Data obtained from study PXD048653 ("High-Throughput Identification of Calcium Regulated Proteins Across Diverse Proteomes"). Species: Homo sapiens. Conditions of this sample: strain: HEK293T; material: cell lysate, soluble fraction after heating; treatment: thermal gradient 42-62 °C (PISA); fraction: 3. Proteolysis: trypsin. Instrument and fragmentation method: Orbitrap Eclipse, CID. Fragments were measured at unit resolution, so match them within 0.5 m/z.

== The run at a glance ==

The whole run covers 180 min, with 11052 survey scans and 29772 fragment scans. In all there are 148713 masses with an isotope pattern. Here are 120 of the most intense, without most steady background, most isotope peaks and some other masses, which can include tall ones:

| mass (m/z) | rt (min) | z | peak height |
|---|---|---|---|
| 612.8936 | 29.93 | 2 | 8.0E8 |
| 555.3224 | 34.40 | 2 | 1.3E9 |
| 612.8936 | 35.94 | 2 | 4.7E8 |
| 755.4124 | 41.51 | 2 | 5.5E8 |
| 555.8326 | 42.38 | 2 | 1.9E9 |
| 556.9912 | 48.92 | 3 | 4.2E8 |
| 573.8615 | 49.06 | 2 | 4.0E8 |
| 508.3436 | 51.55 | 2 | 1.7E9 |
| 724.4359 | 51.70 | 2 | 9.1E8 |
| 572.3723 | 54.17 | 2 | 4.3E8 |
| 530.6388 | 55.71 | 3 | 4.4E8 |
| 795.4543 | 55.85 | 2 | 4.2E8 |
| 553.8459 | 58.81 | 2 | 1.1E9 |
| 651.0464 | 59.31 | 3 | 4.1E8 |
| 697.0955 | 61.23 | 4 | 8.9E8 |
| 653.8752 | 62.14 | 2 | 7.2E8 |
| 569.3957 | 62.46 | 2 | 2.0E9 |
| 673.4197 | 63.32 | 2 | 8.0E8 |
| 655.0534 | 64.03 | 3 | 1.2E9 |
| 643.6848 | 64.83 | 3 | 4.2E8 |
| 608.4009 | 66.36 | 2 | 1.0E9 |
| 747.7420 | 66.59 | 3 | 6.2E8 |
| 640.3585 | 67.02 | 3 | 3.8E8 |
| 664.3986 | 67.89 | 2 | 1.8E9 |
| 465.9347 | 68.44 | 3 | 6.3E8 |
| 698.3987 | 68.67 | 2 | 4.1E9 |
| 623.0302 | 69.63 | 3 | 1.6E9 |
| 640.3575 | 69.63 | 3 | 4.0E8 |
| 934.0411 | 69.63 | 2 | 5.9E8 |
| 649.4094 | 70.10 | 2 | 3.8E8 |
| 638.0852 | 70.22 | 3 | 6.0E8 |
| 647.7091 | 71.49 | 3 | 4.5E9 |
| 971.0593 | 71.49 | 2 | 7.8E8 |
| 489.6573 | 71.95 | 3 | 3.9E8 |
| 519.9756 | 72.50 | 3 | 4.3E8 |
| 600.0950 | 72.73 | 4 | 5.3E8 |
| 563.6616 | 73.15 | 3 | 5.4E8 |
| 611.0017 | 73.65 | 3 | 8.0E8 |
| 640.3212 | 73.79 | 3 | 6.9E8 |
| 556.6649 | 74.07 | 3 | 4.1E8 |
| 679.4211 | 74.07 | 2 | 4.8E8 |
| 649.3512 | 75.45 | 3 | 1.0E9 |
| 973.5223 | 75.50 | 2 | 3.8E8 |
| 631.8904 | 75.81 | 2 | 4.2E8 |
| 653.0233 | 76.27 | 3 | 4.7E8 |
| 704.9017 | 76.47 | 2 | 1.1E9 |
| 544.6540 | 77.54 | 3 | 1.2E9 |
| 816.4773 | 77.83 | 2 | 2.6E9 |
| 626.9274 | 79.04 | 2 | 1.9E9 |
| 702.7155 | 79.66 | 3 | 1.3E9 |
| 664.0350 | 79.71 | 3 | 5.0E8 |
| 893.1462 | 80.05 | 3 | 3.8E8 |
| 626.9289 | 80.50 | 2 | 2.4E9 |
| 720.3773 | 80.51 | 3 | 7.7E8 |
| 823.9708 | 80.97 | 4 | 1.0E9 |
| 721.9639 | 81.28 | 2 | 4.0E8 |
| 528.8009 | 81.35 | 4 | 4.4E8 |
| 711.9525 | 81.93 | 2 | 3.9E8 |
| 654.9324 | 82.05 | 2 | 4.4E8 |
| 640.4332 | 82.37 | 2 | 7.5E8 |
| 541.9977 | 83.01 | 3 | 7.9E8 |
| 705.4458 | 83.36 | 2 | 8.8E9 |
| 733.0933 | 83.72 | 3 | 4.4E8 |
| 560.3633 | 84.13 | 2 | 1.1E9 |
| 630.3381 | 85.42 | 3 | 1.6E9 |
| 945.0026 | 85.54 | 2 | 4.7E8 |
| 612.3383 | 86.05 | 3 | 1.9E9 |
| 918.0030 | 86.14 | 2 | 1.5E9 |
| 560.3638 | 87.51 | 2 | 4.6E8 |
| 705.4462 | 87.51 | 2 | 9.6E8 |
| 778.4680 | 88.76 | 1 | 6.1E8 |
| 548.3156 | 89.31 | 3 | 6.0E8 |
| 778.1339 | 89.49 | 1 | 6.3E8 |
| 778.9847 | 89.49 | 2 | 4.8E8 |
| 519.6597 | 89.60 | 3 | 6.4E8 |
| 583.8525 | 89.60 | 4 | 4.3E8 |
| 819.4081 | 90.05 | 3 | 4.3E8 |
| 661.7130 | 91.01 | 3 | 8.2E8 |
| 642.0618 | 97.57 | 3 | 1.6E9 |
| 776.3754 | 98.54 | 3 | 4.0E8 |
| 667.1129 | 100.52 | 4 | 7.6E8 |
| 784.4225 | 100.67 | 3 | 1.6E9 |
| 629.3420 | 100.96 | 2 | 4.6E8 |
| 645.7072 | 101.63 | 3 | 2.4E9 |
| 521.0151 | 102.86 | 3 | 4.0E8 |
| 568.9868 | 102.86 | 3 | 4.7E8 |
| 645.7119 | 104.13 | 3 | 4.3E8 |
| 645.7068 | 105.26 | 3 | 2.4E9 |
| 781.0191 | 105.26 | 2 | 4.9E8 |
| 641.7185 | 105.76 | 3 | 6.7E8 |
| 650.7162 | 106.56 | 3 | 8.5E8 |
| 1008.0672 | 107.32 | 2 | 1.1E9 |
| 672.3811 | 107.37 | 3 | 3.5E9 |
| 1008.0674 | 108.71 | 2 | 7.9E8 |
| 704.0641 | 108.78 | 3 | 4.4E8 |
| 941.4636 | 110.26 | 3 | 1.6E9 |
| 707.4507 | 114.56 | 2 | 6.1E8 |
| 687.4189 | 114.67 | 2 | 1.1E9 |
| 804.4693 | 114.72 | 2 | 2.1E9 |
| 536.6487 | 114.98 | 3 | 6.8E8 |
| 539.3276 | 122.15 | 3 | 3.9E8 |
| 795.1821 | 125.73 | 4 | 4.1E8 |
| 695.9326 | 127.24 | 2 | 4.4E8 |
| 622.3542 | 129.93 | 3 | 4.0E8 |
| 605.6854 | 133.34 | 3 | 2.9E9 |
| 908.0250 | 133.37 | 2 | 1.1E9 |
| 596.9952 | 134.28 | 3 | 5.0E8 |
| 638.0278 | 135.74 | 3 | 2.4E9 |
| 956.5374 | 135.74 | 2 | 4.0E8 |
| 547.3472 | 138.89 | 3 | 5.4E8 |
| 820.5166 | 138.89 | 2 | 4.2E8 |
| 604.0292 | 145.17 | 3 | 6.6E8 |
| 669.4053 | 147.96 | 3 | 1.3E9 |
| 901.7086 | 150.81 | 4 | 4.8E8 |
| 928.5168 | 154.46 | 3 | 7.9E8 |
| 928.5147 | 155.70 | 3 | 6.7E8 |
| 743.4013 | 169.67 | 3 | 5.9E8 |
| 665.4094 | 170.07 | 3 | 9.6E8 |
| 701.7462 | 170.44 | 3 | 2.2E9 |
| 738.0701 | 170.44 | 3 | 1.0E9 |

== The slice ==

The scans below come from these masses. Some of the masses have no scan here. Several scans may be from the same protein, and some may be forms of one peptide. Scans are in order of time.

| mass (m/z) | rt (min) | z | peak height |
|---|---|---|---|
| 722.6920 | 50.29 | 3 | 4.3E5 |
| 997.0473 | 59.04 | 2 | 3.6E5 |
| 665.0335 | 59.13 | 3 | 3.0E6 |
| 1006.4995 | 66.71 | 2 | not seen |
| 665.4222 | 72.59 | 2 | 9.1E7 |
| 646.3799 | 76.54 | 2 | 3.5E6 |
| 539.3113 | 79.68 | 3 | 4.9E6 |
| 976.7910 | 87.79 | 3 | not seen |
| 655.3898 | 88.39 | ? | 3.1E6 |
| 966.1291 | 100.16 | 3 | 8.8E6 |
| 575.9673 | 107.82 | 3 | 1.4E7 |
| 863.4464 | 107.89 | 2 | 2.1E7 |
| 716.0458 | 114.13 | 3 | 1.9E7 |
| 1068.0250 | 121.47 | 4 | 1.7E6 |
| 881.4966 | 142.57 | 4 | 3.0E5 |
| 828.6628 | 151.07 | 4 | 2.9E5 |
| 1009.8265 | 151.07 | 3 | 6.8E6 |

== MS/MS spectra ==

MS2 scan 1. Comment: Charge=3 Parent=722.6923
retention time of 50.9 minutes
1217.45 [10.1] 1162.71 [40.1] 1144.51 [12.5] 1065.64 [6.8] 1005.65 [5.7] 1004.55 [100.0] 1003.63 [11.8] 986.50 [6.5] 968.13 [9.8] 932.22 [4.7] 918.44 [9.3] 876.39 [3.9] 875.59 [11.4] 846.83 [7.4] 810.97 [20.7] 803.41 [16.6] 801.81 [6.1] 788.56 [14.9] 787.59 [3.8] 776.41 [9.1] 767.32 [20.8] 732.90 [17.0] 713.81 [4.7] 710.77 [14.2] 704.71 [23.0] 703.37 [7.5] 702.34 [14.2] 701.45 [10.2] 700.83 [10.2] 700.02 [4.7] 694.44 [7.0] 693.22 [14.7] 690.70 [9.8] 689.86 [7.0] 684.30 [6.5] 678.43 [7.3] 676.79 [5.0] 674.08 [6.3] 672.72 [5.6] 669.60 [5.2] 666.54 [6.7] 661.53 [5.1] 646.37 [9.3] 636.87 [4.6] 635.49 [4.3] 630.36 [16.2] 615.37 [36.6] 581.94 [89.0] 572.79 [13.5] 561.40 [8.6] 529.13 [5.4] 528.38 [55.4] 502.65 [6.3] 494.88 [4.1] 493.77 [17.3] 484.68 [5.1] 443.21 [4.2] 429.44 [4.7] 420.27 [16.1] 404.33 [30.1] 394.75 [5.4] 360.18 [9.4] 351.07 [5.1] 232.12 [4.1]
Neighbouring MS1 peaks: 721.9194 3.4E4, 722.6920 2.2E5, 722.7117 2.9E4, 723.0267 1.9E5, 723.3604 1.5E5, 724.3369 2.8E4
Fragment assignments: 1004.55 is b7, 581.94 is y11(2+), 528.38 is y5, 1162.71 is y11, 615.37 is y6, 404.33 is b1, 810.97 is b13-18(2+), 732.90 is b11(2+), 803.41 is y8, 630.36 is b3, 788.56 is b5, 702.34 is y7, 572.79 is y11-18(2+), 875.59 is b6, 701.45 is b4, 968.13 is b16(2+), 646.37 is y12(2+), 918.44 is y9, 776.41 is b12(2+), 703.37 is y7 M+1, 689.86 is y13(2+), 1065.64 is y10, 986.50 is b7-18, 1005.65 is b7 M+1, 232.12 is y2
Top hit: [+304.2071]-VPEASSEPFDTSSPQAGR [0.99]

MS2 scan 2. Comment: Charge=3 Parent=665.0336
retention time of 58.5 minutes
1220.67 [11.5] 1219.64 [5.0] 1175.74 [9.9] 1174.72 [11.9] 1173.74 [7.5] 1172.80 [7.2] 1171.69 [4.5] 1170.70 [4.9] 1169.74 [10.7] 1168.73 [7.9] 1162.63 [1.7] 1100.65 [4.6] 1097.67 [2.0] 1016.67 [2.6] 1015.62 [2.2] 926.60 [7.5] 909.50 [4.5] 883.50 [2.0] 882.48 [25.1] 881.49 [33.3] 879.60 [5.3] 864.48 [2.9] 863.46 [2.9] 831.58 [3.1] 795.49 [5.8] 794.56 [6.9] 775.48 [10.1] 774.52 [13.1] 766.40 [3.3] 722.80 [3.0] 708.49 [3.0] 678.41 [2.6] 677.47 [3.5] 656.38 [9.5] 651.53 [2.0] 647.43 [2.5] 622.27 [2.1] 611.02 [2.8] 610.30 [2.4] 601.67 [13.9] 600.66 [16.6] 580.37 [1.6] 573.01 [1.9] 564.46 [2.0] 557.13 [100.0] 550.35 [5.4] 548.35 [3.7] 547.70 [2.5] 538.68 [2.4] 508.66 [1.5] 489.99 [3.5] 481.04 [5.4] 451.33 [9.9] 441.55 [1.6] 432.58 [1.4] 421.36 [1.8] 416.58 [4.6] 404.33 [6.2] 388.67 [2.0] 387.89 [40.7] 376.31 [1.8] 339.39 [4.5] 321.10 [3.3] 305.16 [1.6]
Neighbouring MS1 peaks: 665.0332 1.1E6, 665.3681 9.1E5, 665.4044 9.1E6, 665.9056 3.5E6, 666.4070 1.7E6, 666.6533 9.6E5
Fragment assignments: 557.13 is y8(2+), 387.89 is y4(2+), 881.49 is b6, 600.66 is y9(2+), 774.52 is y4, 451.33 is y1, 794.56 is b5, 550.35 is b3, 1219.64 is b10, 489.99 is b7(2+), 677.47 is y3, 831.58 is y5, 863.46 is b6-18, 647.43 is b4, 610.30 is b10(2+), 1015.62 is y7, 1162.63 is b9, 580.37 is y2
Top hit: [+304.2071]-SSAPFSPPSGPPEK[+304.2071] [0.99]

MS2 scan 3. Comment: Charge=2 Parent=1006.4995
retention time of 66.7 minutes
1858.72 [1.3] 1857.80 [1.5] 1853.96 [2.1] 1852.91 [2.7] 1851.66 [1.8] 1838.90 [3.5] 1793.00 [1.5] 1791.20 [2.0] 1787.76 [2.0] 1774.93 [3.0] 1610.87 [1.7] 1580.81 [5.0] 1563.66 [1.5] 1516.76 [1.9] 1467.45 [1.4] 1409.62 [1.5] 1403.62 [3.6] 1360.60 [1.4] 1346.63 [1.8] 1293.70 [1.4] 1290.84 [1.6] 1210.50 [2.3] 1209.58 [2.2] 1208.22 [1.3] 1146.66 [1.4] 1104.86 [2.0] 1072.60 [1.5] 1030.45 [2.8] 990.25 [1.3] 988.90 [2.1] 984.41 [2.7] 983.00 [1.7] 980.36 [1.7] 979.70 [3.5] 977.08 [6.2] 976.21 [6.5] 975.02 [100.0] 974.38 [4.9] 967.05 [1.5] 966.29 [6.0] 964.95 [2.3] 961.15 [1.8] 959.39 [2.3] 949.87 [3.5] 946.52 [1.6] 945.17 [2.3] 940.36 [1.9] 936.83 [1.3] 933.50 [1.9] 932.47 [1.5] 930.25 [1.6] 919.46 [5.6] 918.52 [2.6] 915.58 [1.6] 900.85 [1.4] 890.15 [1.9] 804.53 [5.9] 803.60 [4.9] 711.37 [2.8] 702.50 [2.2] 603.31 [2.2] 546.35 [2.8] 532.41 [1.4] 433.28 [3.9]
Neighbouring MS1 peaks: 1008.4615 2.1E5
Fragment assignments: 803.60 is y7, 433.28 is b1, 979.70 is b6, 546.35 is b2, 918.52 is y8, 702.50 is y6, 603.31 is y5, 1209.58 is b8
Top hit: [+304.2071]-QISQM[+15.9949]ADDTVAELDR [0.90]

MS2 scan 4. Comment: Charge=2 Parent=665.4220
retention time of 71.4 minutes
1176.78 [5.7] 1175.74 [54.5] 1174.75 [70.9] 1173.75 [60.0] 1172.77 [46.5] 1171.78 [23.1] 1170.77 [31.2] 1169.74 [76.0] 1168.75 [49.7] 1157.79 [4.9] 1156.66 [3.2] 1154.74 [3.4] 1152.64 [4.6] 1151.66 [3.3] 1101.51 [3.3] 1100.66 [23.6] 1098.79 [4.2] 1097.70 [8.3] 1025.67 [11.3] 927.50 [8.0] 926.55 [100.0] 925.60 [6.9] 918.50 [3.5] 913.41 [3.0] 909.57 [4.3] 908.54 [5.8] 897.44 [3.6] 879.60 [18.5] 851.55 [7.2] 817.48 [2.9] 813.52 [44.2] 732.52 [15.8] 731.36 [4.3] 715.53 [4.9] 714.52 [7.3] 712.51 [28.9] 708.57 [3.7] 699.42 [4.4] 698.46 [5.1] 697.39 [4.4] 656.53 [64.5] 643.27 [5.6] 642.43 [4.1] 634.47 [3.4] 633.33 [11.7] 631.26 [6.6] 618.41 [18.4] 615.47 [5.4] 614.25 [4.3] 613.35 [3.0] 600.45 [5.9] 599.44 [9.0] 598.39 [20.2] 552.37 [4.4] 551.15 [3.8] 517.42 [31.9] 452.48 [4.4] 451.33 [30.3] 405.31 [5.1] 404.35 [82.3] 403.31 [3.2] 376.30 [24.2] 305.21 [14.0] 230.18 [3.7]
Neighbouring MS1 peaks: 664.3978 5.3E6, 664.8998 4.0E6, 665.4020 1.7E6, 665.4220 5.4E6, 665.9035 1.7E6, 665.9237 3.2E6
Fragment assignments: 926.55 is y6, 404.35 is b1, 656.53 is precursor-18(2+), 813.52 is y5, 517.42 is b2, 451.33 is y1, 376.30 is a1, 879.60 is b6, 927.50 is y6 M+1, 851.55 is a6, 908.54 is y6-18, 405.31 is b1 M+1, 552.37 is y2, 452.48 is y1 M+1
Top hit: [+304.2071]-VLGFGTK[+304.2071] [0.35]

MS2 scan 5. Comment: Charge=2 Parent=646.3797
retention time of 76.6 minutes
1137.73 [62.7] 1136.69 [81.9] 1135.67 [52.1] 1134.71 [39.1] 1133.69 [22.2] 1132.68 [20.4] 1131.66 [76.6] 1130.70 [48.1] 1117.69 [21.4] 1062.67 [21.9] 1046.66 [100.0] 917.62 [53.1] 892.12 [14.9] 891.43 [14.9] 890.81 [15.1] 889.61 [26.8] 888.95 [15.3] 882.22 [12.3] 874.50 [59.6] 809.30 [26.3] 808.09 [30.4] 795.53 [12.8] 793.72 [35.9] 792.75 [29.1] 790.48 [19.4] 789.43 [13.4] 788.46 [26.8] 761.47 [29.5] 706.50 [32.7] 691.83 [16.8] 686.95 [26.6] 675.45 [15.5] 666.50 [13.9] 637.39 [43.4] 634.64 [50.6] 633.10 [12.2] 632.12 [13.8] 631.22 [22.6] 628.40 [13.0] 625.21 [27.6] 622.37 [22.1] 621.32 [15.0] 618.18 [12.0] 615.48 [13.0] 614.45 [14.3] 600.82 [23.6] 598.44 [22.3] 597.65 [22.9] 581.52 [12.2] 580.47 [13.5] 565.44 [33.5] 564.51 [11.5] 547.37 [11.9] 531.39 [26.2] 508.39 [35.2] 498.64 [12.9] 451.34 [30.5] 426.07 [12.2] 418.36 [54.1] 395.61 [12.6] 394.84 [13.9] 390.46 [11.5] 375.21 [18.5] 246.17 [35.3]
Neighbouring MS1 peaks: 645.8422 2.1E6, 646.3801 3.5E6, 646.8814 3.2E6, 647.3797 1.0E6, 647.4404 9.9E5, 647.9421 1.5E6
Fragment assignments: 1046.66 is b7, 874.50 is y8, 418.36 is b1, 917.62 is b6, 637.39 is precursor-18(2+), 246.17 is y2, 761.47 is y7, 788.46 is b5, 889.61 is a6, 531.39 is b2, 1117.69 is b8, 375.21 is y3, 675.45 is b4, 789.43 is b5 M+1
Top hit: [+304.2071]-LLGSLEEAR [0.99]

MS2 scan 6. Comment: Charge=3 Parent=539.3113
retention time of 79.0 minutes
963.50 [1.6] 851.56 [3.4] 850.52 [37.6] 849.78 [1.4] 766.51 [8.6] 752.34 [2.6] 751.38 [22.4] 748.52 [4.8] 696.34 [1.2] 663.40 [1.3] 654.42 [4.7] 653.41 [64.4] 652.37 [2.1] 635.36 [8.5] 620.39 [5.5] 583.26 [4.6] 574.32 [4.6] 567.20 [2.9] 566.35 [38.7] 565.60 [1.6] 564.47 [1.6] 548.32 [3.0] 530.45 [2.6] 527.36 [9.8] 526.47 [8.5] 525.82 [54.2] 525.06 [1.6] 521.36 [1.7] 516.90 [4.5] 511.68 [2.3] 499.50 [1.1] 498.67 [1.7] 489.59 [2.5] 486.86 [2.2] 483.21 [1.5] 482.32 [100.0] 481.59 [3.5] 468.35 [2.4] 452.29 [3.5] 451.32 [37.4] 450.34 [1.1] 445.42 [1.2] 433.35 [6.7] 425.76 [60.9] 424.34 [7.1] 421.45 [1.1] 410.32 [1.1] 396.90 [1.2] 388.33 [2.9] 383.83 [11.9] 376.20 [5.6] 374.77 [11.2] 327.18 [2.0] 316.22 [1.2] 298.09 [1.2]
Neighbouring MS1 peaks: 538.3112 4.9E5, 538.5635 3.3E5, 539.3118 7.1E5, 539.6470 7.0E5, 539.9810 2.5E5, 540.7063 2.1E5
Fragment assignments: 482.32 is b6(2+), 653.41 is y3, 425.76 is b5(2+), 525.82 is b7(2+), 566.35 is y2, 850.52 is b5, 451.32 is y1, 751.38 is b4, 383.83 is y4(2+), 374.77 is y4-18(2+), 766.51 is y4, 635.36 is y3-18, 424.34 is y5-18(2+), 376.20 is b4(2+), 620.39 is b3, 748.52 is y4-18, 654.42 is y3 M+1, 574.32 is b8-18(2+), 583.26 is b8(2+), 516.90 is b7-18(2+), 452.29 is y1 M+1, 851.56 is b5 M+1, 548.32 is y2-18, 567.20 is y2 M+1, 752.34 is b4 M+1
Top hit: [+304.2071]-DSIMVLSDK[+304.2071] [0.99]

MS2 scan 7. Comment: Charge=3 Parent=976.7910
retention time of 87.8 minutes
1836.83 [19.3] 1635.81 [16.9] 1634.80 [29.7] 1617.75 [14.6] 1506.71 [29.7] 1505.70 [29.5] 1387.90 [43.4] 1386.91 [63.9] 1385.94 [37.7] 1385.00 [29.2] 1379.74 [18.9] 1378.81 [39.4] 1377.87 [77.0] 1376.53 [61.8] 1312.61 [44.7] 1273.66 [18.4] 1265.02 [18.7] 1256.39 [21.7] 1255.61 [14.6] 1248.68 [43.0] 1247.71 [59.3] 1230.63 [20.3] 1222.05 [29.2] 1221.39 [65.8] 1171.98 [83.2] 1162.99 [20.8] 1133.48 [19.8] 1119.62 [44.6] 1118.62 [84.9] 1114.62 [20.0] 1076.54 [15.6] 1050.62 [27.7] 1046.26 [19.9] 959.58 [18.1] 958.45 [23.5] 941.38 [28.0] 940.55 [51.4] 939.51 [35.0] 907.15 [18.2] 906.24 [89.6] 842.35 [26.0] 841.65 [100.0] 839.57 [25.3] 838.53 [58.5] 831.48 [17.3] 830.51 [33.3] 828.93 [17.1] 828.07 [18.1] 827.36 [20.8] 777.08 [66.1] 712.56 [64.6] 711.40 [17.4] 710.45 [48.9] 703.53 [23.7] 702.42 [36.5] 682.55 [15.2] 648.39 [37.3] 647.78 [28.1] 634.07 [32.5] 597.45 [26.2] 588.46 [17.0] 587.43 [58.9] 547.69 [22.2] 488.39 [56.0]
Fragment assignments: 841.65 is b10(2+), 906.24 is b11(2+), 1118.62 is y9, 1171.98 is b15(2+), 1377.87 is b19(2+), 777.08 is b9(2+), 1221.39 is b16(2+), 712.56 is b8(2+), 1247.71 is y10, 587.43 is y5, 838.53 is b4, 488.39 is y4, 710.45 is b3, 1119.62 is y9 M+1, 1248.68 is y10 M+1, 702.42 is y6, 939.51 is b5, 830.51 is y7, 1506.71 is y12 M+1, 1634.80 is y13, 1505.70 is y12, 647.78 is b7(2+), 597.45 is b2, 839.57 is b4 M+1, 958.45 is y8, 1162.99 is b15-17(2+) or b15-18(2+), 1230.63 is y10-17, 1046.26 is y16(2+), 1265.02 is b17(2+), 959.58 is y8 M+1, 711.40 is b3 M+1, 831.48 is y7 M+1, 588.46 is y5 M+1, 1635.81 is y13 M+1, 1076.54 is b6, 1255.61 is b17-18(2+), 1617.75 is y13-17
Top hit: [+304.2071]-EYLQTHW[+31.9898]EEEEC[+57.0215]QQDVSLLR [0.90]

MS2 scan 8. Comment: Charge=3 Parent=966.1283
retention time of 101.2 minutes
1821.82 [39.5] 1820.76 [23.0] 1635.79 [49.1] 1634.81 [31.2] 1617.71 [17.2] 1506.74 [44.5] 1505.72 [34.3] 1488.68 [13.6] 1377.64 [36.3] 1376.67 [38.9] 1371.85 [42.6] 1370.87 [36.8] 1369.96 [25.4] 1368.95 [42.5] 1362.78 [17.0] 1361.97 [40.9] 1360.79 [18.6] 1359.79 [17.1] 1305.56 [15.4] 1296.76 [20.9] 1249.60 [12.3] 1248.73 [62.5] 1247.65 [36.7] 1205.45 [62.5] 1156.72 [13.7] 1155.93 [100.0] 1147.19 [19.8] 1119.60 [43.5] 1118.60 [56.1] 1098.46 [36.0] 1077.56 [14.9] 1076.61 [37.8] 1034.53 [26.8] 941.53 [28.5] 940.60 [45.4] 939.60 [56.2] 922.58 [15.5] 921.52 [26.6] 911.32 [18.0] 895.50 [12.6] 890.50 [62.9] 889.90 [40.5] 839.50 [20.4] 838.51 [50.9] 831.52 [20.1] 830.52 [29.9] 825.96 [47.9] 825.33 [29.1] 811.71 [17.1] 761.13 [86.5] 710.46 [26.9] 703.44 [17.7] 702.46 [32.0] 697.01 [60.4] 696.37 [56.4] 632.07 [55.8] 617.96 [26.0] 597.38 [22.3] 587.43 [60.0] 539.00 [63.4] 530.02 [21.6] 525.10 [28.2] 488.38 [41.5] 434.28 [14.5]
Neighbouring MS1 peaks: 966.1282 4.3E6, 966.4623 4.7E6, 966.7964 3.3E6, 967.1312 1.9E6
Compared with scan 7, this peptide measures about 31.99 Da lighter. Recurring here: scan 7's y4, y5, y6, y7, y9, y10, y12 and y13. Shifted by that mass, divided by the ion's charge: that scan's b7(2+) to 632.07, b8(2+) to 696.37, b9(2+) to 761.13, b10(2+) to 825.33, b11(2+) to 889.90.
Fragment assignments: 1155.93 is b15(2+), 761.13 is b9(2+), 539.00 is b6(2+), 1248.73 is b17(2+), 1205.45 is b16(2+), 587.43 is y5, 696.37 is b8(2+), 939.60 is b5, 1118.60 is y9, 632.07 is b7(2+), 838.51 is b4, 1119.60 is y9 M+1, 488.38 is y4, 1361.97 is b19(2+), 889.90 is b11(2+), 1376.67 is y11, 1076.61 is b6, 1247.65 is y10, 1377.64 is y11 M+1, 1098.46 is b14(2+), 1505.72 is y12, 702.46 is y6, 1634.81 is y13, 830.52 is y7, 825.33 is b10(2+), 710.46 is b3, 921.52 is b5-18, 1820.76 is y14, 597.38 is b2, 530.02 is b6-18(2+), 839.50 is b4 M+1, 831.52 is y7 M+1, 911.32 is y14(2+), 703.44 is y6 M+1, 1617.71 is y13-17, 922.58 is b5-18 M+1, 1305.56 is b18(2+), 1077.56 is b6 M+1, 434.28 is b1, 1488.68 is y12-17
Top hit: [+304.2071]-EYLQTHWEEEEC[+57.0215]QQDVSLLR [0.99]

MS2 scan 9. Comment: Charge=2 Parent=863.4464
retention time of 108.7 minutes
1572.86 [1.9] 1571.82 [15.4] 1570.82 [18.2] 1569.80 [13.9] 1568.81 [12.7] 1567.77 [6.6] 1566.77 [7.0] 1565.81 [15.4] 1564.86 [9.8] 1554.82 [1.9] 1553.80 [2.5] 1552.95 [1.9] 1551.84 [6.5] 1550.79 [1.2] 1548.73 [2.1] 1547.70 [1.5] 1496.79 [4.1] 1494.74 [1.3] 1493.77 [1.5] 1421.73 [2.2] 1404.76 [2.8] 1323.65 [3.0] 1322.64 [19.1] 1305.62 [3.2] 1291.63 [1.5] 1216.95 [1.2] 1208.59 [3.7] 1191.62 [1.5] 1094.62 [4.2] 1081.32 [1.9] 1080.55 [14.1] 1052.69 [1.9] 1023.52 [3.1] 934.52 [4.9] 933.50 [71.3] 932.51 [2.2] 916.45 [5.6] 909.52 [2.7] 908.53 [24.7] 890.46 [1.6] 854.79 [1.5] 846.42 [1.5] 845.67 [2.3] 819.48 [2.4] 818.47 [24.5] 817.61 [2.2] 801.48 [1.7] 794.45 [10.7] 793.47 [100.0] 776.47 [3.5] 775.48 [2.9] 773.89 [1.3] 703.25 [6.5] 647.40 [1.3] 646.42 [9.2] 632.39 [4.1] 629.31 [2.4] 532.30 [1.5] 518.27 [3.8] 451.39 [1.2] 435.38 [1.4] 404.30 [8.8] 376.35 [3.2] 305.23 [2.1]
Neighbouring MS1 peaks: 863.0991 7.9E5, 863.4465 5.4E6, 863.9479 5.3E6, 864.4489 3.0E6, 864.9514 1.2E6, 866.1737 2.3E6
Fragment assignments: 793.47 is y6, 933.50 is b6, 908.53 is y7, 818.47 is b5, 1322.64 is y11, 1080.55 is b7, 794.45 is y6 M+1, 646.42 is y5, 404.30 is b1, 1551.84 is b11, 916.45 is b6-17, 934.52 is b6 M+1, 1094.62 is y9, 632.39 is b3, 518.27 is b2, 1208.59 is y10, 776.47 is y6-17, 376.35 is a1, 1305.62 is y11-17, 1023.52 is y8, 1323.65 is y11 M+1, 775.48 is y6-18, 1404.76 is b10, 909.52 is y7 M+1, 629.31 is y5-17, 819.48 is b5 M+1, 305.23 is y2-17, 1552.95 is b11 M+1, 801.48 is b5-17, 890.46 is y7-18, 1291.63 is b9, 435.38 is y3, 647.40 is y5 M+1
Top hit: [+304.2071]-VNNADDFPNLFR [0.99]

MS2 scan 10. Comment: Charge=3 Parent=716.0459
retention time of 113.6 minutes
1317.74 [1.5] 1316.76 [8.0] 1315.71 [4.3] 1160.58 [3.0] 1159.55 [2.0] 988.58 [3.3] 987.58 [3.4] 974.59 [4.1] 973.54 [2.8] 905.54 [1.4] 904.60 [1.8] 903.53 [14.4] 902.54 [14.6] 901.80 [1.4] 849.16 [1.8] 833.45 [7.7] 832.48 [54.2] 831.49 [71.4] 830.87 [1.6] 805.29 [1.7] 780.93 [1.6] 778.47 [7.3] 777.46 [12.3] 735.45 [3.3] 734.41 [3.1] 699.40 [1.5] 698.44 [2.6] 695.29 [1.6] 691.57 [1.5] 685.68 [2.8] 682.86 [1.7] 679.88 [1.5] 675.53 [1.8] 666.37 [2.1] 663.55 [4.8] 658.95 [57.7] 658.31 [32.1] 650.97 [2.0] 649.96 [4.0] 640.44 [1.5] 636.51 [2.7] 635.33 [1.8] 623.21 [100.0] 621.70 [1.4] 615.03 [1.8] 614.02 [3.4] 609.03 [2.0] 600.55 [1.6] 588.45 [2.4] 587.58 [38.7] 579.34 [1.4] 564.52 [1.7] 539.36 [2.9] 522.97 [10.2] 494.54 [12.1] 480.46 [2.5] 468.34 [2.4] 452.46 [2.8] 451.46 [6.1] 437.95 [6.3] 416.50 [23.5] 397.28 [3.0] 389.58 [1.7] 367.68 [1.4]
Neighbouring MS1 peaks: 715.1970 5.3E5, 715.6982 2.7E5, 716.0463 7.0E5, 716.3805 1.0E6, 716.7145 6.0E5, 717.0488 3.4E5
Fragment assignments: 623.21 is b9(2+), 831.49 is y7, 587.58 is b8(2+), 658.31 is b10(2+), 416.50 is y7(2+), 902.54 is y8, 777.46 is b4, 494.54 is b6(2+), 522.97 is b7(2+), 778.47 is b4 M+1, 451.46 is y3, 663.55 is b3, 1315.71 is b10, 614.02 is b9-18(2+), 987.58 is b6, 734.41 is y6, 685.68 is y13(2+), 973.54 is y9
Top hit: [+304.2071]-TAWNPLGEAAPPGELYR [0.99]

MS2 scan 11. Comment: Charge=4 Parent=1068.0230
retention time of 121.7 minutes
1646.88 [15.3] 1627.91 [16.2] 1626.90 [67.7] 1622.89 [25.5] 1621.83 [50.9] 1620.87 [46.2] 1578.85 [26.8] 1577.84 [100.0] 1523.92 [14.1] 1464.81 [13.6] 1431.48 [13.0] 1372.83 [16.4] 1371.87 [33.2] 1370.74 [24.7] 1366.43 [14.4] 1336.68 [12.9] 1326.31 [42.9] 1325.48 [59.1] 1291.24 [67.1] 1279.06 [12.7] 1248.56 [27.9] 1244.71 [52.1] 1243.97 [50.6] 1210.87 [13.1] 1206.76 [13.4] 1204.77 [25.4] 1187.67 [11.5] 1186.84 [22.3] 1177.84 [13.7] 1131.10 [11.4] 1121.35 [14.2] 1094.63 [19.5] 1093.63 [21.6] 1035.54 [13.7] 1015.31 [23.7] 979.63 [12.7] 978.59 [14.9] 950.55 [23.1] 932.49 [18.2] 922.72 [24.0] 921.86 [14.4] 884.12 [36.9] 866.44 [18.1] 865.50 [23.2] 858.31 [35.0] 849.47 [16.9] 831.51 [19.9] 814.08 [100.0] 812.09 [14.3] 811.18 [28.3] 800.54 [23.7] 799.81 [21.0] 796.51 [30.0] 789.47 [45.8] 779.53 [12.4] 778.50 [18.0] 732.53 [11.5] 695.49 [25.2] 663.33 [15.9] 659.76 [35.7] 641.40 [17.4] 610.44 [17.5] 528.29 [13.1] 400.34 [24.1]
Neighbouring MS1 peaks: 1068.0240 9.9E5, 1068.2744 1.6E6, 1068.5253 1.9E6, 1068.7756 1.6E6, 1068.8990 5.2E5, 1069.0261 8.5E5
Fragment assignments: 1325.48 is b18(2+), 1621.83 is y14 M+1, 1243.97 is b17(2+), 1620.87 is y14, 811.18 is y14(2+), 400.34 is y3, 1015.31 is b13(2+), 865.50 is y7, 950.55 is b12(2+), 1186.84 is b16(2+), 1093.63 is y9, 831.51 is b5-18, 778.50 is y6, 641.40 is y5, 849.47 is b5, 663.33 is b3, 978.59 is y8, 921.86 is b11(2+), 1121.35 is y19(2+), 1523.92 is y13, 1035.54 is b7, 1206.76 is y10, 528.29 is y4, 1431.48 is b20(2+), 1279.06 is y22(2+)
Top hit: [+304.2071]-DQDSVGEMK[+304.2071]DEGEETLNYPDTTIDLSHLQPQR [0.99]

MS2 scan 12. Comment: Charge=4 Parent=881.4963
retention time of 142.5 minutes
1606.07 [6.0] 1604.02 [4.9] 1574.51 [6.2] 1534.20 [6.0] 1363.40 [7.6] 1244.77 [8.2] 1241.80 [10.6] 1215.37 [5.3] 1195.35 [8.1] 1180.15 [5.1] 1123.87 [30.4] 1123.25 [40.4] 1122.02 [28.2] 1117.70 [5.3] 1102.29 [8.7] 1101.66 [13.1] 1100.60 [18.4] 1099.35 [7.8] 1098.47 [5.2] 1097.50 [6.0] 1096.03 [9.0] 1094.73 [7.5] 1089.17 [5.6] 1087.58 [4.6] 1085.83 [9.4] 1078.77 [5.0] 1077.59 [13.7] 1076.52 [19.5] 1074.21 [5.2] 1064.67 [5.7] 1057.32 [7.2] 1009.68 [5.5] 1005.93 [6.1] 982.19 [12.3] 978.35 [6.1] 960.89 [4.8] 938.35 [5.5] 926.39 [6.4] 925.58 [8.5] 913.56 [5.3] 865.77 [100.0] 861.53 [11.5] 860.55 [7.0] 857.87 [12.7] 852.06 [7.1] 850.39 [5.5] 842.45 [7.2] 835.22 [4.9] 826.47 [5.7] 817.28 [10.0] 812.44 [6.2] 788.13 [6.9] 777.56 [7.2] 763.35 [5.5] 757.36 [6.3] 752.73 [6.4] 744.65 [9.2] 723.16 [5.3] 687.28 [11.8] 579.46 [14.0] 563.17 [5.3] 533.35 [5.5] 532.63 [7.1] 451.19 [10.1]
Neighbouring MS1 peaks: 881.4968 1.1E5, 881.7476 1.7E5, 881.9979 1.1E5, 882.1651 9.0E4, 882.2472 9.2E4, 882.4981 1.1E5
Fragment assignments: nothing assigned
Top hit: no confident match

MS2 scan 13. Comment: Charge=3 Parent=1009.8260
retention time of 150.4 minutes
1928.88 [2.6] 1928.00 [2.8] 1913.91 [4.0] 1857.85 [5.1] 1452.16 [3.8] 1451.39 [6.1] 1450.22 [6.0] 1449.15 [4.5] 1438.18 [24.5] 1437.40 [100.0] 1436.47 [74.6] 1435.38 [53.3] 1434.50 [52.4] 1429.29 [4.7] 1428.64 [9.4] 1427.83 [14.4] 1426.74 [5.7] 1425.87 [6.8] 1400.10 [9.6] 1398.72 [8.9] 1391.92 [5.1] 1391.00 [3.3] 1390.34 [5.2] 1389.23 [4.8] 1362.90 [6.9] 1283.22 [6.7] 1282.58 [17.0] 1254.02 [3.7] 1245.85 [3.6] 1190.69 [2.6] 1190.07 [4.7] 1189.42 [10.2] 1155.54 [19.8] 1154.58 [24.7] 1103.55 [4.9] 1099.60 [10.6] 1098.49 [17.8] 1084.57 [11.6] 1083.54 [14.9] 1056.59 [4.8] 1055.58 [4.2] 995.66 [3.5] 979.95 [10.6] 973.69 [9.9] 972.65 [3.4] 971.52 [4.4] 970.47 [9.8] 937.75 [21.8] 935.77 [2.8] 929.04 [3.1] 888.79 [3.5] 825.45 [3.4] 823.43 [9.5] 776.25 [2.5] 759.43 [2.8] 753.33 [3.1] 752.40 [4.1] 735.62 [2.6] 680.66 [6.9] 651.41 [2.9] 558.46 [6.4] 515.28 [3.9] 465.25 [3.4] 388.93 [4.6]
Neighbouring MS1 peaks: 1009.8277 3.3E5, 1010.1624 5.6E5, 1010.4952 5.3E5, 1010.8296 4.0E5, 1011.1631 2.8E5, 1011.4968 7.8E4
Fragment assignments: 1154.58 is b8, 937.75 is y14(2+), 1155.54 is b8 M+1, 1098.49 is y8-17, 1282.58 is y21(2+), 1083.54 is b7, 1084.57 is b7 M+1, 1099.60 is y8-17 M+1, 1189.42 is y19(2+), 970.47 is b6, 823.43 is b5, 558.46 is y8(2+), 388.93 is y5(2+), 971.52 is b6 M+1, 1055.58 is a7, 752.40 is b4, 888.79 is y13(2+), 465.25 is b1, 651.41 is b3, 1928.00 is y15-17, 1928.88 is y15-17 M+1, 776.25 is y5
Top hit: [+304.2071]-C[+57.0215]GETAFIAPQC[+57.0215]EMIPIEWVC[+57.0215]RR [0.99]

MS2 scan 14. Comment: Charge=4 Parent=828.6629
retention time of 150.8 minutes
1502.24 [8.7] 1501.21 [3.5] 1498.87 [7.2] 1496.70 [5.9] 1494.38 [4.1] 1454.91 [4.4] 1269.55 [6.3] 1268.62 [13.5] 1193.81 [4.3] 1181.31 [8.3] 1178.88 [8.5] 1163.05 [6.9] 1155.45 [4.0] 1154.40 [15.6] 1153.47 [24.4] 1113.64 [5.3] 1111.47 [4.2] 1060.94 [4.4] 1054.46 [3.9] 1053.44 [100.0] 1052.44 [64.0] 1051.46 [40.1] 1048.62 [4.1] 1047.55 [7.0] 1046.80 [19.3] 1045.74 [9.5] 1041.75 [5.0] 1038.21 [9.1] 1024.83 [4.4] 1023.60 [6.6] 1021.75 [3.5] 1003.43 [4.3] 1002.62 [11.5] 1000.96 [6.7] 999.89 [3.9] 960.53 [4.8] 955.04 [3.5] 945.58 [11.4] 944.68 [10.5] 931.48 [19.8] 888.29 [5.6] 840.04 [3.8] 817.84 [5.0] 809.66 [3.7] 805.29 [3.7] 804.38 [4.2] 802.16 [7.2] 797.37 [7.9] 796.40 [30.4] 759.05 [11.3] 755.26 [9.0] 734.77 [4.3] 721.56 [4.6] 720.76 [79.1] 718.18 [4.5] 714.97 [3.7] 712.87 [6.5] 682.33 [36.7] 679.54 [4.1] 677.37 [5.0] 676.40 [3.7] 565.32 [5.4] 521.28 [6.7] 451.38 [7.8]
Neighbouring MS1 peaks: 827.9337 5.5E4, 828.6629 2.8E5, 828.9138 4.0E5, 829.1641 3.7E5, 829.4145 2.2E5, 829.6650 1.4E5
Fragment assignments: 720.76 is y15(3+), 682.33 is y14(3+), 796.40 is b4, 1153.47 is b7, 931.48 is y20(3+), 1154.40 is b7 M+1, 1268.62 is b8, 759.05 is y16(3+), 944.68 is y13(2+), 797.37 is b4 M+1, 451.38 is y1, 521.28 is b2, 712.87 is b9(2+), 1269.55 is b8 M+1, 888.29 is y12(2+), 565.32 is y2
Top hit: [+304.2071]-TDC[+57.0215]DIEDDRLAAMFREFTQQNK[+304.2071] [0.99]

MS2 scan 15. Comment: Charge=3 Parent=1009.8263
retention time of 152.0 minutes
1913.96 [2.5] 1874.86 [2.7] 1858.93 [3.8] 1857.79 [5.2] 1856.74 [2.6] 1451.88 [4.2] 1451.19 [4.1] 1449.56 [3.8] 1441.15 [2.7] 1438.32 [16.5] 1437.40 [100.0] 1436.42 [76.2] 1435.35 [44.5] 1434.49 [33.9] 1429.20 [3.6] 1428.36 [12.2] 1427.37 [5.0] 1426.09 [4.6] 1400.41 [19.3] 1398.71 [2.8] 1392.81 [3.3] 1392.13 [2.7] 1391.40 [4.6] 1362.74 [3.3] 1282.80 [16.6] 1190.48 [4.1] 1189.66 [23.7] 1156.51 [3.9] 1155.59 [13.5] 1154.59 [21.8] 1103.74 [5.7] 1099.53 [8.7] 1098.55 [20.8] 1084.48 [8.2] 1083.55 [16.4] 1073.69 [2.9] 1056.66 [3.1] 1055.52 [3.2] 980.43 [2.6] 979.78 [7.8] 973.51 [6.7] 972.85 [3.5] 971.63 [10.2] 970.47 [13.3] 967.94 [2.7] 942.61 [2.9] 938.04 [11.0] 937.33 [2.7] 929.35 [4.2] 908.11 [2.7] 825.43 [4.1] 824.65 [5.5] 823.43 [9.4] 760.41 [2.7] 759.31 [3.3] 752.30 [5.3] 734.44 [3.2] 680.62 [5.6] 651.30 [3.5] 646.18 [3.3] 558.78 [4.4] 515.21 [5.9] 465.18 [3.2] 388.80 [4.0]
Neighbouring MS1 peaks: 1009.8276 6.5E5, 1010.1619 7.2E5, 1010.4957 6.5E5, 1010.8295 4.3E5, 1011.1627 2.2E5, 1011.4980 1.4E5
The same precursor as scan 13, but 2 min later. Recurring here: that scan's b3, b4, b5, b6, b7, b8, y5(2+) and y14(2+).
Fragment assignments: 1154.59 is b8, 1098.55 is y8-17, 1083.55 is b7, 1155.59 is b8 M+1, 970.47 is b6, 971.63 is b6 M+1, 823.43 is b5, 1099.53 is y8-17 M+1, 1084.48 is b7 M+1, 752.30 is b4, 1427.37 is b21(2+), 388.80 is y5(2+), 651.30 is b3, 1362.74 is b10-17, 465.18 is b1, 734.44 is b4-18, 1055.52 is a7, 937.33 is y14(2+)
Top hit: [+304.2071]-C[+57.0215]GETAFIAPQC[+57.0215]EMIPIEWVC[+57.0215]RR [0.99]

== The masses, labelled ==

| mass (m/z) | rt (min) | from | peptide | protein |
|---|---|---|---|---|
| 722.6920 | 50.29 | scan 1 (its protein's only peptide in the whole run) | [+304.2071]-VPEASSEPFDTSSPQAGR | ZHX3 (rests on one peptide) |
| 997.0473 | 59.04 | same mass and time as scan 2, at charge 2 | [+304.2071]-SSAPFSPPSGPPEK[+304.2071] | CROCC |
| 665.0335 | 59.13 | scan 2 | [+304.2071]-SSAPFSPPSGPPEK[+304.2071] | CROCC |
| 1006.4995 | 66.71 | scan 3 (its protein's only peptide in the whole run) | [+304.2071]-QISQM[+15.9949]ADDTVAELDR | MRRF (rests on one peptide) |
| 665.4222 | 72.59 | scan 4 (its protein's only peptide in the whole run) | [+304.2071]-VLGFGTK[+304.2071] (only a guess) | BCL2L14, if the peptide is right (rests on one peptide) |
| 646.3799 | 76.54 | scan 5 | [+304.2071]-LLGSLEEAR | CROCC |
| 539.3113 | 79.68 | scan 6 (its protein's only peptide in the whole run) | [+304.2071]-DSIMVLSDK[+304.2071] | SMPDL3A (rests on one peptide) |
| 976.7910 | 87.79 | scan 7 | [+304.2071]-EYLQTHW[+31.9898]EEEEC[+57.0215]QQDVSLLR | ENOPH1 |
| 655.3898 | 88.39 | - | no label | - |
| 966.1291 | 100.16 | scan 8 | [+304.2071]-EYLQTHWEEEEC[+57.0215]QQDVSLLR | ENOPH1 |
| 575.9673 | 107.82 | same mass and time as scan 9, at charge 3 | [+304.2071]-VNNADDFPNLFR | ACACA |
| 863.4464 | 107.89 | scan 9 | [+304.2071]-VNNADDFPNLFR | ACACA |
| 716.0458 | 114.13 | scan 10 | [+304.2071]-TAWNPLGEAAPPGELYR | HIRIP3 |
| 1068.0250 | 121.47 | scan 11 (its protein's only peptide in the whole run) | [+304.2071]-DQDSVGEMK[+304.2071]DEGEETLNYPDTTIDLSHLQPQR | NEMF (rests on one peptide) |
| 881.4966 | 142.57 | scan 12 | no label | - |
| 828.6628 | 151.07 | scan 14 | [+304.2071]-TDC[+57.0215]DIEDDRLAAMFREFTQQNK[+304.2071] | ACACA |
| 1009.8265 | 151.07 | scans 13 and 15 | [+304.2071]-C[+57.0215]GETAFIAPQC[+57.0215]EMIPIEWVC[+57.0215]RR | PAICS |

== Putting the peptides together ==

- Scans 2 and 5: 2 peptides of Rootletin (CROCC, Q5TZA2). These scans cover residues 1366-1374 and 2004-2017 of its 2017 residues.
- Scans 9 and 14: 2 peptides of Acetyl-CoA carboxylase 1 (ACACA, Q13085). These scans cover residues 324-335 and 1295-1316 of its 2346 residues.